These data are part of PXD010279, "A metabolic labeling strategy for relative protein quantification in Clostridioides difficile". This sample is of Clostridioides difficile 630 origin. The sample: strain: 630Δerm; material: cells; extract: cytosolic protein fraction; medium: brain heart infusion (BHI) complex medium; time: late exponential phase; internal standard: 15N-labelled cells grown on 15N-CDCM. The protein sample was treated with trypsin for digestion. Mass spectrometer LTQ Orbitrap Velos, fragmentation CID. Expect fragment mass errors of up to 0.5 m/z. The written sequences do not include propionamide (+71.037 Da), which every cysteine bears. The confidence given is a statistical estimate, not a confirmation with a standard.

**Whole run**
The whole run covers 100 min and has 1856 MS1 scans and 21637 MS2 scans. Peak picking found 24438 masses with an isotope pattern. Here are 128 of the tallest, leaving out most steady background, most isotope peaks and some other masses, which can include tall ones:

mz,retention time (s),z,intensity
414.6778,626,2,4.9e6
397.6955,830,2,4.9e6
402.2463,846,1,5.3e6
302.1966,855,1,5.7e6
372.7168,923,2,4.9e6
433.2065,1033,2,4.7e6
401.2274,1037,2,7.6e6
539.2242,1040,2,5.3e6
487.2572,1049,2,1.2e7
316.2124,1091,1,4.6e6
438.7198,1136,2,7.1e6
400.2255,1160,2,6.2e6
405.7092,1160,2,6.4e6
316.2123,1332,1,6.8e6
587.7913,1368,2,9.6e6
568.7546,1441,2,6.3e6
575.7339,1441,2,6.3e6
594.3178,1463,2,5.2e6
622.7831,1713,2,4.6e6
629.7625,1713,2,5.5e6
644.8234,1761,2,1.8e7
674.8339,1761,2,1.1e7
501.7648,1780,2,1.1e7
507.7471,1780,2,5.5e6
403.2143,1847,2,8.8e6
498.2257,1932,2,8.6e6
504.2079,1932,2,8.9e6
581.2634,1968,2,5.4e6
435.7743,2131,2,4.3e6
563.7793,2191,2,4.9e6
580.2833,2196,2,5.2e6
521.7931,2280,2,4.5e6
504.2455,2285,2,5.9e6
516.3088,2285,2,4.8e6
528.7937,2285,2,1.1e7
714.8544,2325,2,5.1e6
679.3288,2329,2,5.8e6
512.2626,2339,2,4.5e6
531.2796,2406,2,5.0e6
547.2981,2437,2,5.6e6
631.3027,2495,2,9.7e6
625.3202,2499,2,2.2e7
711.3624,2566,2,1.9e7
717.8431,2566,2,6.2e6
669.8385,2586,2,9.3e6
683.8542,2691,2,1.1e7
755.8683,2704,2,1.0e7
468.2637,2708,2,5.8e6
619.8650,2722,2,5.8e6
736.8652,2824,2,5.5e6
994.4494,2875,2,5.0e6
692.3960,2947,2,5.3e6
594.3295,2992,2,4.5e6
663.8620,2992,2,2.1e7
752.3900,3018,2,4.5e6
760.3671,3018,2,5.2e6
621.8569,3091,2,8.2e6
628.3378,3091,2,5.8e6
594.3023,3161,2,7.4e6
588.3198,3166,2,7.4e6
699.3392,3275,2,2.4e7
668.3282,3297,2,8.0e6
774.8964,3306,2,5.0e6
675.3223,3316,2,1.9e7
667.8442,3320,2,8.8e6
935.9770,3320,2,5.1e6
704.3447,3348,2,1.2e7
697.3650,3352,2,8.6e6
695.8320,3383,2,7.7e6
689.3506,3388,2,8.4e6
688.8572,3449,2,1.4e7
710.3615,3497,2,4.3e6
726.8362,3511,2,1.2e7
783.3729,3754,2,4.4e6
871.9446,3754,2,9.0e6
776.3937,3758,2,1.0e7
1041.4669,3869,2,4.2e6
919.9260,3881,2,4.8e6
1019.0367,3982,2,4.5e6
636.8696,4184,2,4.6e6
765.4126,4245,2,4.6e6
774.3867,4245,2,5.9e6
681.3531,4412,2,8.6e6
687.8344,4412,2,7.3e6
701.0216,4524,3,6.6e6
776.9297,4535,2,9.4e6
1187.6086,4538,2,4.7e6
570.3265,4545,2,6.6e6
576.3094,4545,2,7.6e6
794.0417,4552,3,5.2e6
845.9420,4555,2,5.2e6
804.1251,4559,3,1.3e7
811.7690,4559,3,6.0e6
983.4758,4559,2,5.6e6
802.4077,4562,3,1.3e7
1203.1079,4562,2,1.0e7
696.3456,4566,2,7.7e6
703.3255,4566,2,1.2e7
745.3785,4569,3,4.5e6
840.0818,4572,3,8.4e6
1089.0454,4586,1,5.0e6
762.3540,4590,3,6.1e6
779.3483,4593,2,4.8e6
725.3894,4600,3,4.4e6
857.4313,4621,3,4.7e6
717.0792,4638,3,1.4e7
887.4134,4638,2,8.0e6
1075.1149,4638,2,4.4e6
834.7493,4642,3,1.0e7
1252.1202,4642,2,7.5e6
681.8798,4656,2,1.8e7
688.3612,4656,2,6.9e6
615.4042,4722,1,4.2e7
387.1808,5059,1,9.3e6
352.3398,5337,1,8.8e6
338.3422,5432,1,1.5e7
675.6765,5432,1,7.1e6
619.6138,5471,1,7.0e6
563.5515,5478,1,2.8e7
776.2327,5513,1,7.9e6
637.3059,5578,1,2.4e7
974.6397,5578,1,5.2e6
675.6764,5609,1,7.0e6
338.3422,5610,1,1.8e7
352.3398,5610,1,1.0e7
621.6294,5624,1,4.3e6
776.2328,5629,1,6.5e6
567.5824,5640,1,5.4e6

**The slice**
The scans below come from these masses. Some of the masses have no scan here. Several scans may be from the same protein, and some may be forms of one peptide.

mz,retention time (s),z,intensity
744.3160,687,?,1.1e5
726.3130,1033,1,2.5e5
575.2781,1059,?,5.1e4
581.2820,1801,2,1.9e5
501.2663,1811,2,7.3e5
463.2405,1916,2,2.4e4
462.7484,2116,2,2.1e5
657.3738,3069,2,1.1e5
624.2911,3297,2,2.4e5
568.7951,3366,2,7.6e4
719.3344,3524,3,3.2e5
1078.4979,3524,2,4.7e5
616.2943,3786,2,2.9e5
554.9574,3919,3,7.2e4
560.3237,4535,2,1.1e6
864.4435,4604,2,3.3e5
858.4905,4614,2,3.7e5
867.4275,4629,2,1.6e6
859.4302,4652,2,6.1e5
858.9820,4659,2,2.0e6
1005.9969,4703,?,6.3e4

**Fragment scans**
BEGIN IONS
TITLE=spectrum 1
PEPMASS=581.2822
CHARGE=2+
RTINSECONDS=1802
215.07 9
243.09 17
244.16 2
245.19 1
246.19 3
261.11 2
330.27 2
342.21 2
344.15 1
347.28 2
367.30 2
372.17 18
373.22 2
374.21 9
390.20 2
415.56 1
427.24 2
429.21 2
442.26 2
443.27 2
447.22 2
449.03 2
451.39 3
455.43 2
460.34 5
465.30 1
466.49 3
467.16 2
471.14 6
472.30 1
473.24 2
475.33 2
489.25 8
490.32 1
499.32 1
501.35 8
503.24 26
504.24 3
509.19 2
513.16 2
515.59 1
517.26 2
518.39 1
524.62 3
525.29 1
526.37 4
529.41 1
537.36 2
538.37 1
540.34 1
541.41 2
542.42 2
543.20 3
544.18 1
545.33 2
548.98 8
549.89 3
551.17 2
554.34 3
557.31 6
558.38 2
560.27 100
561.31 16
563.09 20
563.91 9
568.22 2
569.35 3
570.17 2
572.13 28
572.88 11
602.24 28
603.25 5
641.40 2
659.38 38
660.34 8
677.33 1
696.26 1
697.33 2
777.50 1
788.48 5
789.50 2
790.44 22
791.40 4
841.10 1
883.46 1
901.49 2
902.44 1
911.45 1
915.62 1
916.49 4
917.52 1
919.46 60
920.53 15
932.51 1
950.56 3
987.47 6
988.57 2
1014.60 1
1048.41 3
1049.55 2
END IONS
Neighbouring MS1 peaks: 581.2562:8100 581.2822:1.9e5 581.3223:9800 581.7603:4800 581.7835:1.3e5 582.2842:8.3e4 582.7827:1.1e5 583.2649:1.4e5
Fragment annotation: 246.19 = y2; 374.21 = y3; 560.27 = y5; 659.38 = y6; 790.44 = y7; 919.46 = y8; 460.34 = y8(2+); 1048.41 = y9; 243.09 = b2; 372.17 = b3; 602.24 = b5; 788.48 = b7; 916.49 = b8; 987.47 = b9; 543.20 = y5-NH3; 215.07 = a2; 475.33 = a4; 503.24 = b4 or y4; 572.13 = precursor-H2O(2+); 373.22 = b3 M+1; 544.18 = y5-NH3 M+1; 561.31 = y5 M+1; 603.25 = b5 M+1; 660.34 = y6 M+1; 789.50 = b7 M+1; 791.40 = y7 M+1; 917.52 = b8 M+1; 920.53 = y8 M+1; 988.57 = b9 M+1; 1049.55 = y9 M+1
First choice: IEEMVGEQAR
Conf.: confident
Other contenders: none found
Source protein: Enolase (eno, Q181T5)

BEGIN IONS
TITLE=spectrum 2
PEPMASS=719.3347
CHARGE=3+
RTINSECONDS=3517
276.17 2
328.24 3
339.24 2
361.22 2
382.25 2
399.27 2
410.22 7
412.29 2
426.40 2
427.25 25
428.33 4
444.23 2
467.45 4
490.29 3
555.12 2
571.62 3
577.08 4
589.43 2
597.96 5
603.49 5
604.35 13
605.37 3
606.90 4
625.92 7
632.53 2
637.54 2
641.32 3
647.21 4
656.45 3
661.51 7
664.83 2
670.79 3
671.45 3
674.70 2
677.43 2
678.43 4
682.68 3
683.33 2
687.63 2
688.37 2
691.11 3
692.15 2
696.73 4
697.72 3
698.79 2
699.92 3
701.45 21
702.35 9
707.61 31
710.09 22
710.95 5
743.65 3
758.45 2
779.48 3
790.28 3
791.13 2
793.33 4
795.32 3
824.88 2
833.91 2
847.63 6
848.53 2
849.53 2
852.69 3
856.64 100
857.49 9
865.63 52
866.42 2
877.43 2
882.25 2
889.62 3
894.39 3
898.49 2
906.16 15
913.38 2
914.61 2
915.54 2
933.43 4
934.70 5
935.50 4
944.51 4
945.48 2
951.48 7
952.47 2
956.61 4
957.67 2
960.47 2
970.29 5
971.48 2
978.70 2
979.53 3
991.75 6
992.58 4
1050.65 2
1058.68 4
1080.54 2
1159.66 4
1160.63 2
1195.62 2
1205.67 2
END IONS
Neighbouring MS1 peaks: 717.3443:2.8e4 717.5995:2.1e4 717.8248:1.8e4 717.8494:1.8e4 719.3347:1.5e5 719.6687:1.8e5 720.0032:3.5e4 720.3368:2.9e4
Fragment annotation: 361.22 = y3; 490.29 = y4; 678.43 = y6; 793.33 = y7; 894.39 = y8; 951.48 = y9; 606.90 = y11(2+); 656.45 = y12(2+); 699.92 = y13(2+); 865.63 = y16(2+); 328.24 = b4; 427.25 = b5; 671.45 = b7; 758.45 = b8; 944.51 = b10; 1058.68 = b11; 1205.67 = b12; 856.64 = y16-H2O(2+); 906.16 = y17-H2O(2+); 428.33 = b5 M+1; 945.48 = b10 M+1; 952.47 = y9 M+1
First choice: AGAQVPFSSVNFGTDTSEEGR
Conf.: confident
Other contenders: none found
Source protein: Anaerobic ribonucleoside triphosphate reductase (nrdD, Q18CJ6)

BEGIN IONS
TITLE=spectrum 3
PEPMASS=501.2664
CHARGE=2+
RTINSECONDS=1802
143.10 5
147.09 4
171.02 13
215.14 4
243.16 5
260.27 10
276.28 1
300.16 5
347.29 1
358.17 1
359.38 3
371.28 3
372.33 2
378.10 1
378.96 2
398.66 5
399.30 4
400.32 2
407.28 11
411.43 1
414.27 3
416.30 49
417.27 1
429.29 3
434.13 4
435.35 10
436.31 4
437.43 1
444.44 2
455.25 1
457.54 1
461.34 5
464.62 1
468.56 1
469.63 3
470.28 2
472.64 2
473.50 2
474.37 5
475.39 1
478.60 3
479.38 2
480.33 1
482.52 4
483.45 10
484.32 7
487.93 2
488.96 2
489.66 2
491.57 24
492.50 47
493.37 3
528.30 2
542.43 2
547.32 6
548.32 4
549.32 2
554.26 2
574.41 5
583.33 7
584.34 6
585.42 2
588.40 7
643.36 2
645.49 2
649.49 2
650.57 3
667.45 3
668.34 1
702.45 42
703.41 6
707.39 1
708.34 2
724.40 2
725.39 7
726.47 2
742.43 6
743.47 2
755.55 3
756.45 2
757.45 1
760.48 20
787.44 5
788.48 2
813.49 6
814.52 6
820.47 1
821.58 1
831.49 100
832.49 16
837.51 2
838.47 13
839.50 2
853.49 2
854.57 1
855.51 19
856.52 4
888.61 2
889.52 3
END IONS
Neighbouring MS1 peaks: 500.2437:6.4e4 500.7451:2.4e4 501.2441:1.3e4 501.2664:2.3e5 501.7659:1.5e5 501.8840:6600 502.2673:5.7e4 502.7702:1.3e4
Fragment annotation: 147.09 = y1; 260.27 = y2; 359.38 = y3; 474.37 = y4; 588.40 = y5; 702.45 = y6; 831.49 = y7; 416.30 = y7(2+); 171.02 = b2; 300.16 = b3; 414.27 = b4; 528.30 = b5; 742.43 = b7; 855.51 = b8; 813.49 = y7-H2O; 407.28 = y7-H2O(2+); 724.40 = b7-H2O; 725.39 = b7-NH3; 838.47 = b8-NH3; 143.10 = a2; 492.50 = precursor-H2O(2+); 475.39 = y4 M+1; 703.41 = y6 M+1; 726.47 = b7-NH3 M+1; 743.47 = b7 M+1; 832.49 = y7 M+1; 839.50 = b8-NH3 M+1; 856.52 = b8 M+1
First choice: GIENNDVIK
Conf.: confident
Other contenders: none found
Source protein: Anaerobic ribonucleoside triphosphate reductase (nrdD, Q18CJ6)

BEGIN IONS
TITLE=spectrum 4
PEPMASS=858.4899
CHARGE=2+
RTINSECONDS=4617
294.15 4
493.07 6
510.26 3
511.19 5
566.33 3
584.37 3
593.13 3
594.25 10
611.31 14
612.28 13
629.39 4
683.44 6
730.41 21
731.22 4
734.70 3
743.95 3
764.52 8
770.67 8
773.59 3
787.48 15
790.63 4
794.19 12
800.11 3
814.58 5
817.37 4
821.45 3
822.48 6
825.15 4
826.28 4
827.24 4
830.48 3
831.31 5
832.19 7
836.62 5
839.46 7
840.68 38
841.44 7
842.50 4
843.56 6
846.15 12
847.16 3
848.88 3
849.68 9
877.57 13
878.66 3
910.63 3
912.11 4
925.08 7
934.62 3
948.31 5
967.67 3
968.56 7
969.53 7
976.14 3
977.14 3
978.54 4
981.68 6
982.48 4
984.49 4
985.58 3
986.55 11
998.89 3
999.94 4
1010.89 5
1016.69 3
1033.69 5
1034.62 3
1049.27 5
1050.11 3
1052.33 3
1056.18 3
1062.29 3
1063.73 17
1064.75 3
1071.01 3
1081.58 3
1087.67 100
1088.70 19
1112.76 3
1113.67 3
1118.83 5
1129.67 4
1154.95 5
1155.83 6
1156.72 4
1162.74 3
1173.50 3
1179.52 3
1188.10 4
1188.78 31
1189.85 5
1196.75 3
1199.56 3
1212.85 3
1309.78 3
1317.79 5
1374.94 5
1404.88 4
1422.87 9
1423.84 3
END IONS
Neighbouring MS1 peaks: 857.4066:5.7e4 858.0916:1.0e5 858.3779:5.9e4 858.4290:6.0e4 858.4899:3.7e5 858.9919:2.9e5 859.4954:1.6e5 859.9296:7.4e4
Fragment annotation: 294.15 = y2; 730.41 = y6; 877.57 = y7; 1087.67 = y9; 1188.78 = y10; 1317.79 = y11; 629.39 = b7; 839.46 = b9; 986.55 = b10; 1196.75 = b12; 1309.78 = b13; 1422.87 = b14; 764.52 = y14-H2O(2+); 510.26 = b6-H2O; 511.19 = b6-NH3; 611.31 = b7-H2O; 821.45 = b9-H2O; 822.48 = b9-NH3; 968.56 = b10-H2O; 1404.88 = b14-H2O; 849.68 = precursor-H2O(2+); 731.22 = y6 M+1; 878.66 = y7 M+1; 1088.70 = y9 M+1; 1189.85 = y10 M+1; 1423.84 = b14 M+1
First choice: GLGNGETPIFPILIFK
Conf.: confident
Other contenders: none found
Source protein: Anaerobic ribonucleoside triphosphate reductase (nrdD, Q18CJ6)

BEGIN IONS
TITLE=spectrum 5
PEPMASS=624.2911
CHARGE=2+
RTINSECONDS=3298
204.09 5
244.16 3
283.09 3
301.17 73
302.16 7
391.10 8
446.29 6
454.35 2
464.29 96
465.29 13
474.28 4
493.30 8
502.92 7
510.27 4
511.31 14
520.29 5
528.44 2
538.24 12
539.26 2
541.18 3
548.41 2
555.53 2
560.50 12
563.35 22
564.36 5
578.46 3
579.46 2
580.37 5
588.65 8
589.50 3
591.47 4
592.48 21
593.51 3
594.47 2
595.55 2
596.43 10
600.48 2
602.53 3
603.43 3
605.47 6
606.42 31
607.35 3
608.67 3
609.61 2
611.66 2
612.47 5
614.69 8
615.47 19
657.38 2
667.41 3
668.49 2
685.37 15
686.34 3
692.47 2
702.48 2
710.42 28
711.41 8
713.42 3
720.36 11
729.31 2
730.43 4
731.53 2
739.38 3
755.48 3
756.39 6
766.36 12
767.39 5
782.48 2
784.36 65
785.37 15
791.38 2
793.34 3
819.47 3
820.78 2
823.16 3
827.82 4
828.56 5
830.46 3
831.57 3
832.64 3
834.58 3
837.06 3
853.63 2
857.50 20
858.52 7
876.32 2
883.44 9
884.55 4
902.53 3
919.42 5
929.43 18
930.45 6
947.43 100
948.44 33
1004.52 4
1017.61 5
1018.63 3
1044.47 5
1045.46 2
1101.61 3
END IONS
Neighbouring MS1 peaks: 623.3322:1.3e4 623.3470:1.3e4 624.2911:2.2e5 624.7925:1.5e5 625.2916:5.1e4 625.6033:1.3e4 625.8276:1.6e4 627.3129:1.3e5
Fragment annotation: 204.09 = y2; 301.17 = y3; 464.29 = y4; 563.35 = y5; 710.42 = y6; 857.50 = y7; 1004.52 = y8; 560.50 = y9(2+); 244.16 = b3; 391.10 = b4; 538.24 = b5; 685.37 = b6; 784.36 = b7; 947.43 = b8; 1044.47 = b9; 446.29 = y4-H2O; 520.29 = b5-H2O; 766.36 = b7-H2O; 929.43 = b8-H2O; 615.47 = precursor-H2O(2+); 465.29 = y4 M+1; 539.26 = b5 M+1; 564.36 = y5 M+1; 686.34 = b6 M+1; 711.41 = y6 M+1; 767.39 = b7-H2O M+1; 785.37 = b7 M+1; 858.52 = y7 M+1; 930.45 = b8-H2O M+1; 948.44 = b8 M+1; 1045.46 = b9 M+1
First choice: AGDM[Oxidation]FFVYPGK
Conf.: confident
Other contenders: none found
Source protein: Glycoside hydrolase 123 catalytic domain-containing protein (CD630_25470, Q182N4)

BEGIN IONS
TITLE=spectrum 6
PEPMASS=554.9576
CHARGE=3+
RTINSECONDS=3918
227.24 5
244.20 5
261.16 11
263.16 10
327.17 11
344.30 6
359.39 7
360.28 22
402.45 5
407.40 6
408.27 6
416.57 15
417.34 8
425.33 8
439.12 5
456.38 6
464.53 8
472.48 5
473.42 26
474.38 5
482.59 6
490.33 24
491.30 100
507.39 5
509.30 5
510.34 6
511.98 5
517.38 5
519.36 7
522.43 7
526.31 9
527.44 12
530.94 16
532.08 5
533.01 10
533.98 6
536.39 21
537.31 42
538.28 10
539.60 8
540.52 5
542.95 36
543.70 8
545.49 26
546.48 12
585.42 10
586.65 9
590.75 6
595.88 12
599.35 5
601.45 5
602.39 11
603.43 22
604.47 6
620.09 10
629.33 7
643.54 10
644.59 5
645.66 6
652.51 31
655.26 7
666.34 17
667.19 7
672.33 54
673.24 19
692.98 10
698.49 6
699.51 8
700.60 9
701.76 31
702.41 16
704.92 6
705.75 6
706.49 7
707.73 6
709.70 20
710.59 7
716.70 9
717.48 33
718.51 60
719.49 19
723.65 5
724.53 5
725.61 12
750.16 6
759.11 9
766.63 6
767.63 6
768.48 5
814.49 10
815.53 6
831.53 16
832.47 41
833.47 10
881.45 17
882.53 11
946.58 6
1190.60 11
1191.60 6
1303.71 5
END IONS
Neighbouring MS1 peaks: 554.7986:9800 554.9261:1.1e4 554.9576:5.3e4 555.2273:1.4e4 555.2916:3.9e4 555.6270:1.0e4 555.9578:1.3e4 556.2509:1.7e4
Fragment annotation: 261.16 = y2; 360.28 = y3; 473.42 = y4; 602.39 = y5; 717.48 = y6; 832.47 = y7; 530.94 = y9(2+); 227.24 = b2; 603.43 = b5; 718.51 = b6; 831.53 = b7; 946.58 = b8; 1190.60 = b10; 1303.71 = b11; 652.51 = b11(2+); 701.76 = b12(2+); 759.11 = b13(2+); 244.20 = y2-NH3; 699.51 = y6-H2O; 643.54 = b11-H2O(2+); 692.98 = b12-H2O(2+); 416.57 = b7(2+) or y7(2+); 585.42 = b5-H2O or y5-NH3; 814.49 = y7-H2O or b7-NH3; 474.38 = y4 M+1; 719.49 = b6 M+1; 833.47 = y7 M+1; 1191.60 = b10 M+1
First choice: LIQTFDIDDELVNK
Conf.: confident
Other contenders: none found
Source protein: Anaerobic ribonucleoside triphosphate reductase (nrdD, Q18CJ6)

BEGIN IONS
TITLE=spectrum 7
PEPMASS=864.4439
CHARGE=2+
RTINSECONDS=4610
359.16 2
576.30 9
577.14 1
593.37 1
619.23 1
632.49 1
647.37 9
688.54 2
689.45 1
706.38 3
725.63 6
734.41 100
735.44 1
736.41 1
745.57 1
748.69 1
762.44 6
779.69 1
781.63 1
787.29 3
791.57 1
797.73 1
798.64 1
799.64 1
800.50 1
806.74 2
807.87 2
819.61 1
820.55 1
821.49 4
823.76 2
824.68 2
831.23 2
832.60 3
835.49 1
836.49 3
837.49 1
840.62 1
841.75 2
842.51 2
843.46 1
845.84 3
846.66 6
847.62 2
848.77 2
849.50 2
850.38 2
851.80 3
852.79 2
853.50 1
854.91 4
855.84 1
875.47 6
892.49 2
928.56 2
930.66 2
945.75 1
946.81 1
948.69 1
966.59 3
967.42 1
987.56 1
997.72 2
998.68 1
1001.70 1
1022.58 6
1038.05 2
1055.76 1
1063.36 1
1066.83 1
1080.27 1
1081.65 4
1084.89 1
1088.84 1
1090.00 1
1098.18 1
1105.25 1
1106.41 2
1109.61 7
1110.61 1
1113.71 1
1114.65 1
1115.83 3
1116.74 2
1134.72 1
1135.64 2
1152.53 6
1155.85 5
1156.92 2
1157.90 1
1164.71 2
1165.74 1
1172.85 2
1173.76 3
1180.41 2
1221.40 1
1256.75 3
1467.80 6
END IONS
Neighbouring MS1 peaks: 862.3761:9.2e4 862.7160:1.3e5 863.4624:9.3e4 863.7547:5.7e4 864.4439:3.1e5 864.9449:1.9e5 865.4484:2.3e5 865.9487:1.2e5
Fragment annotation: 576.30 = y5; 647.37 = y6; 762.44 = y7; 875.47 = y8; 1022.58 = y9; 1109.61 = y10; 1256.75 = y11; 1467.80 = y13; 734.41 = y13(2+); 807.87 = y14(2+); 706.38 = b6; 966.59 = b8; 1081.65 = b9; 1152.53 = b10; 688.54 = b6-H2O; 836.49 = b7-NH3; 577.14 = y5 M+1; 837.49 = b7-NH3 M+1; 967.42 = b8 M+1; 1110.61 = y10 M+1
First choice: LFPNFSFLDAPFNAK
Conf.: confident
Other contenders: none found
Source protein: Anaerobic ribonucleoside triphosphate reductase (nrdD, Q18CJ6)

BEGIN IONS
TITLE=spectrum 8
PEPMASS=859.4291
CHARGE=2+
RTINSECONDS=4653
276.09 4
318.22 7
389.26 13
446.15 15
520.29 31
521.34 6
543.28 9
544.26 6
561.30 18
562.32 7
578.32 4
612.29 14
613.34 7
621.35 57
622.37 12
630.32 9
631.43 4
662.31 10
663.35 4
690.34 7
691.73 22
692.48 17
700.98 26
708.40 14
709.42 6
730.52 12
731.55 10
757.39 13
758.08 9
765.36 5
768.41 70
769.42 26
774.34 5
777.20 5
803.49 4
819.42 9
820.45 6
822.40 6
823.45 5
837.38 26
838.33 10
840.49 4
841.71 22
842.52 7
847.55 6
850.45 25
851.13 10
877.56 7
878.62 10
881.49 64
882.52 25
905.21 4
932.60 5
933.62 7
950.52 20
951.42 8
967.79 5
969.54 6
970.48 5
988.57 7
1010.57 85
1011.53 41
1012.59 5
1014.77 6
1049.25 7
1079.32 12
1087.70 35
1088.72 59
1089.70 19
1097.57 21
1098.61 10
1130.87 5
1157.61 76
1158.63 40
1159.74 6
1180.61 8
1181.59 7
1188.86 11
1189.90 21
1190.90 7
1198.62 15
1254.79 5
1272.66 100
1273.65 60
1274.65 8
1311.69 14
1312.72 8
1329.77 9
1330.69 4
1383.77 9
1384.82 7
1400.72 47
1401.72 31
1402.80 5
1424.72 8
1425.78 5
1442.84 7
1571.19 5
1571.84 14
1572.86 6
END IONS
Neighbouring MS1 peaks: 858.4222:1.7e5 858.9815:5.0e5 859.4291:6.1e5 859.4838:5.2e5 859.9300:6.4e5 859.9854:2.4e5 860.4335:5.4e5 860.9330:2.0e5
Fragment annotation: 276.09 = y2; 389.26 = y3; 520.29 = y4; 621.35 = y5; 768.41 = y6; 881.49 = y7; 1010.57 = y8; 1157.61 = y9; 1272.66 = y10; 1400.72 = y11; 700.98 = y11(2+); 757.39 = y12(2+); 318.22 = b3; 446.15 = b4; 561.30 = b5; 708.40 = b6; 837.38 = b7; 950.52 = b8; 1097.57 = b9; 1198.62 = b10; 1329.77 = b11; 1442.84 = b12; 1571.84 = b13; 1383.77 = y11-NH3; 543.28 = b5-H2O; 690.34 = b6-H2O; 819.42 = b7-H2O; 932.60 = b8-H2O; 1180.61 = b10-H2O; 1311.69 = b11-H2O; 1424.72 = b12-H2O; 850.45 = precursor-H2O(2+); 521.34 = y4 M+1; 562.32 = b5 M+1; 622.37 = y5 M+1; 709.42 = b6 M+1; 769.42 = y6 M+1; 838.33 = b7 M+1; 882.52 = y7 M+1; 951.42 = b8 M+1; 1011.53 = y8 M+1; 1098.61 = b9 M+1; 1158.63 = y9 M+1; 1273.65 = y10 M+1; 1330.69 = b11 M+1; 1384.82 = y11-NH3 M+1; 1401.72 = y11 M+1; 1572.86 = b13 M+1
First choice: FGIQDFELFTMLEK
Conf.: confident
Other contenders: none found
Source protein: Glycoside hydrolase 123 catalytic domain-containing protein (CD630_25470, Q182N4)

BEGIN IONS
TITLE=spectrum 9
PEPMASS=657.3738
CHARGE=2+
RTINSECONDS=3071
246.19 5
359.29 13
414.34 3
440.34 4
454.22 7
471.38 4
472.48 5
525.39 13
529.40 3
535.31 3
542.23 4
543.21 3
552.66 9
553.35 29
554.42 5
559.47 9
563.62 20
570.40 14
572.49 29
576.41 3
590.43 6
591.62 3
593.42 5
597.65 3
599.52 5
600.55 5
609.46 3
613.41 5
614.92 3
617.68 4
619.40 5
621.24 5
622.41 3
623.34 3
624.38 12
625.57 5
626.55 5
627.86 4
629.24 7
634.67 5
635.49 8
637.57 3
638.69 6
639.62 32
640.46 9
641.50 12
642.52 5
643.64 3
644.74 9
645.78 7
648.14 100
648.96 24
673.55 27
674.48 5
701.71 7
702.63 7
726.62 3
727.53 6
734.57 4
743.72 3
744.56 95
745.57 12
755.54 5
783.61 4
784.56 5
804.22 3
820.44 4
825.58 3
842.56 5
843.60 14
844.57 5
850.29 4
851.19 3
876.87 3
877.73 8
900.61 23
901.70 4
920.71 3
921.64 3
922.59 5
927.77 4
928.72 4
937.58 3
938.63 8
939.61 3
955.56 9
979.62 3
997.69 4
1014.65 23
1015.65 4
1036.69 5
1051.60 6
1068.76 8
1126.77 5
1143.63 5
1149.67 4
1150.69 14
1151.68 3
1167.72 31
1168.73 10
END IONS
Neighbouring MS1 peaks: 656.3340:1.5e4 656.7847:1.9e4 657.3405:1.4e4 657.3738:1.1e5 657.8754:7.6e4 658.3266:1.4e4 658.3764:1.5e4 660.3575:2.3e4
Fragment annotation: 246.19 = y2; 359.29 = y3; 472.48 = y4; 559.47 = y5; 673.55 = y6; 744.56 = y7; 843.60 = y8; 900.61 = y9; 1014.65 = y10; 1143.63 = y11; 572.49 = y11(2+); 414.34 = b4; 471.38 = b5; 570.40 = b6; 641.50 = b7; 755.54 = b8; 842.56 = b9; 955.56 = b10; 1068.76 = b11; 1167.72 = b12; 726.62 = y7-H2O; 997.69 = y10-NH3; 563.62 = y11-H2O(2+); 454.22 = b5-NH3; 553.35 = b6-NH3; 624.38 = b7-NH3; 937.58 = b10-H2O; 938.63 = b10-NH3; 1051.60 = b11-NH3; 1149.67 = b12-H2O; 1150.69 = b12-NH3; 648.14 = precursor-H2O(2+); 554.42 = b6-NH3 M+1; 625.57 = b7-NH3 M+1; 642.52 = b7 M+1; 674.48 = y6 M+1; 745.57 = y7 M+1; 844.57 = y8 M+1; 901.70 = y9 M+1; 939.61 = b10-NH3 M+1; 1015.65 = y10 M+1; 1151.68 = b12-NH3 M+1; 1168.73 = b12 M+1
First choice: GIENGVANSILVK
Conf.: confident
Other contenders: none found
Source protein: Enolase (eno, Q181T5)

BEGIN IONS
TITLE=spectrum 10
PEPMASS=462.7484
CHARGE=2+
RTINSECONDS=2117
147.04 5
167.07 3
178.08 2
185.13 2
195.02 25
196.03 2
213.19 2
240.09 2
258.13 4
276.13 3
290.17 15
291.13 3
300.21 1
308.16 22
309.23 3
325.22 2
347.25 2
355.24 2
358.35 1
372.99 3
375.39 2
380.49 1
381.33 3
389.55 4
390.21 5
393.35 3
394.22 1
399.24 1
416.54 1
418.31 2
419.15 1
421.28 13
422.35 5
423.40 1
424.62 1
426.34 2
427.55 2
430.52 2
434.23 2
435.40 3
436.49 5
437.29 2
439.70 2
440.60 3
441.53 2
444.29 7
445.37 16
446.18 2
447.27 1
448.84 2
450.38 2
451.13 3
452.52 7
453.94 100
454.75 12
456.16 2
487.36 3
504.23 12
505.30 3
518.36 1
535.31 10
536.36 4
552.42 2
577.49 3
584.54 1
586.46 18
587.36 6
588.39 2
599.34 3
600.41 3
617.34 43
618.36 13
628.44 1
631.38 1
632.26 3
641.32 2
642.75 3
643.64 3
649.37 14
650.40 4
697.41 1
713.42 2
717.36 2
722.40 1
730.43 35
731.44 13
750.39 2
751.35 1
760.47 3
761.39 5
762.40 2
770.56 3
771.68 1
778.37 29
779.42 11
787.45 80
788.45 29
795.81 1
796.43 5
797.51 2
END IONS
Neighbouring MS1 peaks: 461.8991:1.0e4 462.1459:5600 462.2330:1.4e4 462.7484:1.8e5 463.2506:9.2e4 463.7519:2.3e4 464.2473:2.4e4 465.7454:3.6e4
Fragment annotation: 147.04 = y1; 276.13 = y2; 390.21 = y3; 504.23 = y4; 617.34 = y5; 730.43 = y6; 787.45 = y7; 195.02 = b2; 308.16 = b3; 421.28 = b4; 535.31 = b5; 649.37 = b6; 778.37 = b7; 258.13 = y2-H2O; 599.34 = y5-H2O; 290.17 = b3-H2O; 632.26 = b6-NH3; 760.47 = b7-H2O; 761.39 = b7-NH3; 167.07 = a2; 453.94 = precursor-H2O(2+); 422.35 = b4 M+1; 505.30 = y4 M+1; 536.36 = b5 M+1; 618.36 = y5 M+1; 650.40 = b6 M+1; 731.44 = y6 M+1; 762.40 = b7-NH3 M+1; 779.42 = b7 M+1; 788.45 = y7 M+1
First choice: HGIINNEK
Conf.: confident
Other contenders: none found
Source protein: Anaerobic ribonucleoside triphosphate reductase (nrdD, Q18CJ6)

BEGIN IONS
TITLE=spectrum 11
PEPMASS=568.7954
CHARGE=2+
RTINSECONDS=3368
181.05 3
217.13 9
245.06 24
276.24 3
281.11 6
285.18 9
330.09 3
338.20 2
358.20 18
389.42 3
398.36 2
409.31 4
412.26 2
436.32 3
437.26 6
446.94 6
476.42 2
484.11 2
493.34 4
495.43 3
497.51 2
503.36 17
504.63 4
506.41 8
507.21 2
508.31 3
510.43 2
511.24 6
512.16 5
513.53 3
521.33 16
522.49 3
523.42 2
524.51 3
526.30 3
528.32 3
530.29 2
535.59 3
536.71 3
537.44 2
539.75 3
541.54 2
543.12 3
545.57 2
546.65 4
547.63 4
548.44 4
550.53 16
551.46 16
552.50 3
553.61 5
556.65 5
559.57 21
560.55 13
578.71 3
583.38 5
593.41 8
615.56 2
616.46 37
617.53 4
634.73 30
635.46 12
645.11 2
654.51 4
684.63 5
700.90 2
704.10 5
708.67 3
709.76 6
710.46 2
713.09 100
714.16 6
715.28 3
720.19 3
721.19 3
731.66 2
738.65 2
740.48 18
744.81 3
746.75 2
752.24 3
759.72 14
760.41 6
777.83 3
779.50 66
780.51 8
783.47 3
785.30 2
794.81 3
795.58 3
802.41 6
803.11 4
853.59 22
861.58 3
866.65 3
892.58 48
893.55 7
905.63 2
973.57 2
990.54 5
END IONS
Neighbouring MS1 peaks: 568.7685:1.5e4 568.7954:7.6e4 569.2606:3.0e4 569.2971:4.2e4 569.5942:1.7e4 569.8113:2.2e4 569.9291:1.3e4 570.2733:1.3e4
Fragment annotation: 276.24 = y2; 503.36 = y4; 616.46 = y5; 779.50 = y6; 892.58 = y7; 245.06 = b2; 358.20 = b3; 521.33 = b4; 861.58 = b7; 990.54 = b8; 217.13 = a2; 522.49 = b4 M+1; 617.53 = y5 M+1; 780.51 = y6 M+1; 893.55 = y7 M+1
First choice: DELYLNLEK
Conf.: confident
Other contenders: none found
Source protein: Anaerobic ribonucleoside triphosphate reductase (nrdD, Q18CJ6)

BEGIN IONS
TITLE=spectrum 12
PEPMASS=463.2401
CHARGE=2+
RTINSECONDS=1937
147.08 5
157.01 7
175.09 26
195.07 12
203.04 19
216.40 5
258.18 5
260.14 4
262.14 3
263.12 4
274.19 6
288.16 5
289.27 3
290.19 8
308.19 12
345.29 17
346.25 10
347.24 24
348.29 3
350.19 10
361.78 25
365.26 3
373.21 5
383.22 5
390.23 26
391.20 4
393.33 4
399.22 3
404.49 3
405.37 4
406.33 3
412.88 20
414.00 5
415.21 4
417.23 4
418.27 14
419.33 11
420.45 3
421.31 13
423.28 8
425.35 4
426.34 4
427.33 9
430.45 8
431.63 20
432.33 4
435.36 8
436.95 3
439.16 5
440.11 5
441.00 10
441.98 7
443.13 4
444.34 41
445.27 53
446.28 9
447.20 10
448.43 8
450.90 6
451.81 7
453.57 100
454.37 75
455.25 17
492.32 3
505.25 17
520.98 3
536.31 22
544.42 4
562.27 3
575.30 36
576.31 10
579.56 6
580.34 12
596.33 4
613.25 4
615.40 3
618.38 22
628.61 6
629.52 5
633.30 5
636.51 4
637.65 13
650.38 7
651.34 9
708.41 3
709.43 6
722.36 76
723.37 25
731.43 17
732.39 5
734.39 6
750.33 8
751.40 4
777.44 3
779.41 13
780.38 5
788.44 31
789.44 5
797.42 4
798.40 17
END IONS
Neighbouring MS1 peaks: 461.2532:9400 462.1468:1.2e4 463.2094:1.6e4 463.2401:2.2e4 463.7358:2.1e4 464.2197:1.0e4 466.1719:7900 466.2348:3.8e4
Relative to scan 10, the neutral mass is about 0.98 Da heavier. Recurring here: scan 10's b2, b3, b4, y1 and y3.
Fragment annotation: 147.08 = y1; 390.23 = y3; 505.25 = y4; 618.38 = y5; 731.43 = y6; 788.44 = y7; 195.07 = b2; 308.19 = b3; 421.31 = b4; 536.31 = b5; 650.38 = b6; 779.41 = b7; 258.18 = y2-H2O; 373.21 = y3-NH3; 290.19 = b3-H2O; 633.30 = b6-NH3; 391.20 = y3 M+1; 732.39 = y6 M+1; 780.38 = b7 M+1; 789.44 = y7 M+1
First choice: HGIIN[Deamidated]NEK
Conf.: fairly confident
Other contenders: HGIINN[Deamidated]EK (doubtful)
The doubt is over which residue is modified.
Source protein: Anaerobic ribonucleoside triphosphate reductase (nrdD, Q18CJ6)

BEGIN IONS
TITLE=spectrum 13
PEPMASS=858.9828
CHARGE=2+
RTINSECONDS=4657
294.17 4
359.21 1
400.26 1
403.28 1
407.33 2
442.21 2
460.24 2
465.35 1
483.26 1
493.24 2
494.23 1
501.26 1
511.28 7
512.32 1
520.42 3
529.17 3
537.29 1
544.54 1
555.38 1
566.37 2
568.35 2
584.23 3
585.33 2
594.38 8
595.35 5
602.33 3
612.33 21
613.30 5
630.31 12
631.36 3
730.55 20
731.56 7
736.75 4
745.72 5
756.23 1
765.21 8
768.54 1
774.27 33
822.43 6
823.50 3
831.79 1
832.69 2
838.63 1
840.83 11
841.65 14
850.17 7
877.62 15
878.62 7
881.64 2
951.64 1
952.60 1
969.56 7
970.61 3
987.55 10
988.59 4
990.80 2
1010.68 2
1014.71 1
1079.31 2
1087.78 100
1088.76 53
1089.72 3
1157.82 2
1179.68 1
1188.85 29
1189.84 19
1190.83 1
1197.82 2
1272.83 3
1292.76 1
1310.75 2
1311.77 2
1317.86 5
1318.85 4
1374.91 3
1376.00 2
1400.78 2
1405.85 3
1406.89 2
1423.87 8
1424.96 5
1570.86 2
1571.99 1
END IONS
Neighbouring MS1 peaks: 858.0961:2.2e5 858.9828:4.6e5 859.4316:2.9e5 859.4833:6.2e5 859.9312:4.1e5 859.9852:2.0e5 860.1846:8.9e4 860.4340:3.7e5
Relative to scan 4, this peptide measures about 0.99 Da heavier. Recurring here: that scan's y2, y6, y7, y9, y10 and y11.
Fragment annotation: 294.17 = y2; 407.33 = y3; 520.42 = y4; 730.55 = y6; 877.62 = y7; 990.80 = y8; 1087.78 = y9; 1188.85 = y10; 1317.86 = y11; 1374.91 = y12; 745.72 = y13(2+); 774.27 = y14(2+); 529.17 = b6; 630.31 = b7; 987.55 = b10; 1197.82 = b12; 1310.75 = b13; 1423.87 = b14; 765.21 = y14-H2O(2+); 511.28 = b6-H2O; 612.33 = b7-H2O; 822.43 = b9-H2O; 969.56 = b10-H2O; 1405.85 = b14-H2O; 602.33 = a7; 850.17 = precursor-H2O(2+); 631.36 = b7 M+1; 731.56 = y6 M+1; 878.62 = y7 M+1; 988.59 = b10 M+1; 1088.76 = y9 M+1; 1189.84 = y10 M+1; 1311.77 = b13 M+1; 1318.85 = y11 M+1; 1376.00 = y12 M+1; 1424.96 = b14 M+1
First choice: GLGN[Deamidated]GETPIFPILIFK
Conf.: fairly confident
Other contenders: none found
Source protein: Anaerobic ribonucleoside triphosphate reductase (nrdD, Q18CJ6)

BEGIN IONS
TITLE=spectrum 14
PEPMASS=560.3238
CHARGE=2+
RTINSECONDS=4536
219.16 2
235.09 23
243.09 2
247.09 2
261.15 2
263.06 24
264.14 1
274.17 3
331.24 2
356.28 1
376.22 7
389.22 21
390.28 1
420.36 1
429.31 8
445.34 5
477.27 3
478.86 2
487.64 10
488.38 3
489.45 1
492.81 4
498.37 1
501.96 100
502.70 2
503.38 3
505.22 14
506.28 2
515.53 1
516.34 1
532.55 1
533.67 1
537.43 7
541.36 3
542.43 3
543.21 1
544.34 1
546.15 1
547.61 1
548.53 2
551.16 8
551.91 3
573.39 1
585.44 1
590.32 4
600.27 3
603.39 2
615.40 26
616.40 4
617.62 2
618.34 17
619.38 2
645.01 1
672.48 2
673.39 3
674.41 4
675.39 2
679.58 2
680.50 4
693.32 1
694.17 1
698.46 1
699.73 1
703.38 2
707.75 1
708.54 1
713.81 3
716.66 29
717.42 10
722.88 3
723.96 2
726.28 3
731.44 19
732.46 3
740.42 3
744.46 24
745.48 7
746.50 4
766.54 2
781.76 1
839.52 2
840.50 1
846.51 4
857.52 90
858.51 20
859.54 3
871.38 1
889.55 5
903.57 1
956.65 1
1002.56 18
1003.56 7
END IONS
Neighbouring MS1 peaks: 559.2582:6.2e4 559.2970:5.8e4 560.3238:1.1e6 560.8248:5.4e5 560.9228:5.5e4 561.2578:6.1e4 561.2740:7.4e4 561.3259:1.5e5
Fragment annotation: 274.17 = y2; 389.22 = y3; 615.40 = y5; 744.46 = y6; 857.52 = y7; 429.31 = y7(2+); 263.06 = b2; 376.22 = b3; 505.22 = b4; 618.34 = b5; 731.44 = b6; 846.51 = b7; 1002.56 = b8; 501.96 = b8(2+); 839.52 = y7-H2O; 600.27 = b5-H2O; 235.09 = a2; 477.27 = a4; 590.32 = a5; 551.16 = precursor-H2O(2+); 390.28 = y3 M+1; 506.28 = b4 M+1; 616.40 = y5 M+1; 619.38 = b5 M+1; 732.46 = b6 M+1; 745.48 = y6 M+1; 858.51 = y7 M+1; 1003.56 = b8 M+1
First choice: YVLELLDRV
Conf.: confident
Other contenders: none found
Source protein: Glycoside hydrolase 123 catalytic domain-containing protein (CD630_25470, Q182N4)

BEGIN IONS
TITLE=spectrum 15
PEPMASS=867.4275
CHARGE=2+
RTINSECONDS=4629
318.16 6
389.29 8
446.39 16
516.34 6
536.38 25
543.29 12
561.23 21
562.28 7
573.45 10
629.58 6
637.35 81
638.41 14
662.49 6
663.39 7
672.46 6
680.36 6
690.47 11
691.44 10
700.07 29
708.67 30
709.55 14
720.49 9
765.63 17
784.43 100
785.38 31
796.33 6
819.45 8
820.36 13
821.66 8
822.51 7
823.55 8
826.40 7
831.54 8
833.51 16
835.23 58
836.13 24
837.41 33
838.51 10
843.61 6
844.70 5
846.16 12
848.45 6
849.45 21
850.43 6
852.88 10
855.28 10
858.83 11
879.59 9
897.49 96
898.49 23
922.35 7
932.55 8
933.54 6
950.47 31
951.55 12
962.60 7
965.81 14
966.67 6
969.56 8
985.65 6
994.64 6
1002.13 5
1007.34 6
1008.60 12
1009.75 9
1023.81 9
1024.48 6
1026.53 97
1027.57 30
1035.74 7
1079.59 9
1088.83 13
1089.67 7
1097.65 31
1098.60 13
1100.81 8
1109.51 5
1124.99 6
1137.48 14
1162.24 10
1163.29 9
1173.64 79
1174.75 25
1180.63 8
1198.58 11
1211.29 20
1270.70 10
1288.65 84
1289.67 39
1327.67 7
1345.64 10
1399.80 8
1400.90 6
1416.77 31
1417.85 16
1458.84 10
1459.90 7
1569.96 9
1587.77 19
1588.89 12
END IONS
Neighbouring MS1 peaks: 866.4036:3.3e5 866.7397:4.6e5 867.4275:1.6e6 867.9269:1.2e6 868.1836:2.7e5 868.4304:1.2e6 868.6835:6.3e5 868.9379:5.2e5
Relative to scan 8, this peptide measures about 16.00 Da heavier. Shared peaks include scan 8's b3, b4, b5, b7, b8, b9, b10 and y3. Shifted by that mass: that scan's b11 to 1345.64, b12 to 1458.84, b13 to 1587.77, y4 to 536.38, y5 to 637.35.
Fragment annotation: 389.29 = y3; 536.38 = y4; 637.35 = y5; 784.43 = y6; 897.49 = y7; 1026.53 = y8; 1173.64 = y9; 1288.65 = y10; 1416.77 = y11; 765.63 = y12(2+); 318.16 = b3; 446.39 = b4; 561.23 = b5; 837.41 = b7; 950.47 = b8; 1097.65 = b9; 1198.58 = b10; 1345.64 = b11; 1458.84 = b12; 1587.77 = b13; 543.29 = b5-H2O; 819.45 = b7-H2O; 820.36 = b7-NH3; 932.55 = b8-H2O; 1079.59 = b9-H2O; 1180.63 = b10-H2O; 1327.67 = b11-H2O; 680.36 = a6; 562.28 = b5 M+1; 638.41 = y5 M+1; 785.38 = y6 M+1; 838.51 = b7 M+1; 898.49 = y7 M+1; 951.55 = b8 M+1; 1027.57 = y8 M+1; 1098.60 = b9 M+1; 1174.75 = y9 M+1; 1289.67 = y10 M+1; 1417.85 = y11 M+1; 1459.90 = b12 M+1; 1588.89 = b13 M+1
First choice: FGIQDFELFTM[Oxidation]LEK
Conf.: confident
Other contenders: none found
Source protein: Glycoside hydrolase 123 catalytic domain-containing protein (CD630_25470, Q182N4)

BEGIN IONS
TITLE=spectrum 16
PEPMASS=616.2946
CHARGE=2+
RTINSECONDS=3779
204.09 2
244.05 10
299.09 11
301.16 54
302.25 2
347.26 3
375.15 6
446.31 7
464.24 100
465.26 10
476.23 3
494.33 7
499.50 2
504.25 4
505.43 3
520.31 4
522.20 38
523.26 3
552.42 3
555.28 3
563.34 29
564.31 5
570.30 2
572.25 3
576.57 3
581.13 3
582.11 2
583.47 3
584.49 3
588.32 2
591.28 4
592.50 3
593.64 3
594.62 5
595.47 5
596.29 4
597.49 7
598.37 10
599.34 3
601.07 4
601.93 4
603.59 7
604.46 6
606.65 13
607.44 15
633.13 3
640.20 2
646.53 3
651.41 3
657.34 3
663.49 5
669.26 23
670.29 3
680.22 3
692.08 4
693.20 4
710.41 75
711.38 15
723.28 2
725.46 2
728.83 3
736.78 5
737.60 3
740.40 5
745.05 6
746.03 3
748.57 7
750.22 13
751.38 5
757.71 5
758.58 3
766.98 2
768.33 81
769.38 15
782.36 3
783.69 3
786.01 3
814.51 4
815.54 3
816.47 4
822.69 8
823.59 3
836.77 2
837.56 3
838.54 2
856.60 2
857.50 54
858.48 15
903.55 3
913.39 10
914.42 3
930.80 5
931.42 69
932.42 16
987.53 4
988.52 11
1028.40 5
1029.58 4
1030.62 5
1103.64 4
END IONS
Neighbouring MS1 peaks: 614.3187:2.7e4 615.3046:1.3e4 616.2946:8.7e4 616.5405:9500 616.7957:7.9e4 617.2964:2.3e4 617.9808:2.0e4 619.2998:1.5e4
Relative to scan 5, this peptide measures about 15.99 Da lighter. Recurring here: scan 5's b3, y2, y3, y4, y5, y6 and y7. Shifted by that mass: that scan's b4 to 375.15, b5 to 522.20, b6 to 669.26, b7 to 768.33, b8 to 931.42.
Fragment annotation: 204.09 = y2; 301.16 = y3; 464.24 = y4; 563.34 = y5; 710.41 = y6; 857.50 = y7; 988.52 = y8; 244.05 = b3; 375.15 = b4; 522.20 = b5; 669.26 = b6; 768.33 = b7; 931.42 = b8; 1028.40 = b9; 504.25 = b5-H2O; 750.22 = b7-H2O; 913.39 = b8-H2O; 607.44 = precursor-H2O(2+); 465.26 = y4 M+1; 523.26 = b5 M+1; 564.31 = y5 M+1; 670.29 = b6 M+1; 711.38 = y6 M+1; 751.38 = b7-H2O M+1; 769.38 = b7 M+1; 858.48 = y7 M+1; 914.42 = b8-H2O M+1; 932.42 = b8 M+1; 1029.58 = b9 M+1
First choice: AGDMFFVYPGK
Conf.: confident
Other contenders: none found
Source protein: Glycoside hydrolase 123 catalytic domain-containing protein (CD630_25470, Q182N4)

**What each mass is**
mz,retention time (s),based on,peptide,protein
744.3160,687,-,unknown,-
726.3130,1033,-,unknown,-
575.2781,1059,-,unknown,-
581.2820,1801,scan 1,IEEMVGEQAR,eno
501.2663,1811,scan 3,GIENNDVIK,nrdD
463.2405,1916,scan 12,HGIIN[Deamidated]NEK (site uncertain),nrdD
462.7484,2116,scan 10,HGIINNEK,nrdD
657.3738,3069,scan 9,GIENGVANSILVK,eno
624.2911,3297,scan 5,AGDM[Oxidation]FFVYPGK,Glycoside hydrolase 123 catalytic domain-containing protein (Q182N4)
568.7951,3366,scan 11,DELYLNLEK,nrdD
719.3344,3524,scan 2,AGAQVPFSSVNFGTDTSEEGR,nrdD
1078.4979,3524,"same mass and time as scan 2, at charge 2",AGAQVPFSSVNFGTDTSEEGR,nrdD
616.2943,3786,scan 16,AGDMFFVYPGK,Glycoside hydrolase 123 catalytic domain-containing protein (Q182N4)
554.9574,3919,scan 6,LIQTFDIDDELVNK,nrdD
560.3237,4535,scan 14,YVLELLDRV,Glycoside hydrolase 123 catalytic domain-containing protein (Q182N4)
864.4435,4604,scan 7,LFPNFSFLDAPFNAK,nrdD
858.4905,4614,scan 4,GLGNGETPIFPILIFK,nrdD
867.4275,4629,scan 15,FGIQDFELFTM[Oxidation]LEK,Glycoside hydrolase 123 catalytic domain-containing protein (Q182N4)
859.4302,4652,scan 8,FGIQDFELFTMLEK,Glycoside hydrolase 123 catalytic domain-containing protein (Q182N4)
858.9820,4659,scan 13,GLGN[Deamidated]GETPIFPILIFK,nrdD
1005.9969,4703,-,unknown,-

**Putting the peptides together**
- Scans 1 and 9: 2 peptides of Enolase (eno, Q181T5). These scans cover residues 327-339 and 409-418 of its 430 residues.
- Scans 2, 3, 4, 6, 7, 10, 11, 12 and 13: 7 peptides of Anaerobic ribonucleoside triphosphate reductase (nrdD, Q18CJ6). These scans cover residues 266-274, 293-301, 304-317, 352-372, 385-400, 428-442 and 492-499 of its 783 residues.
- Scans 5, 8, 14, 15 and 16: 3 peptides of Glycoside hydrolase 123 catalytic domain-containing protein (CD630_25470, Q182N4). These scans cover residues 489-499, 514-527 and 574-582 of its 582 residues.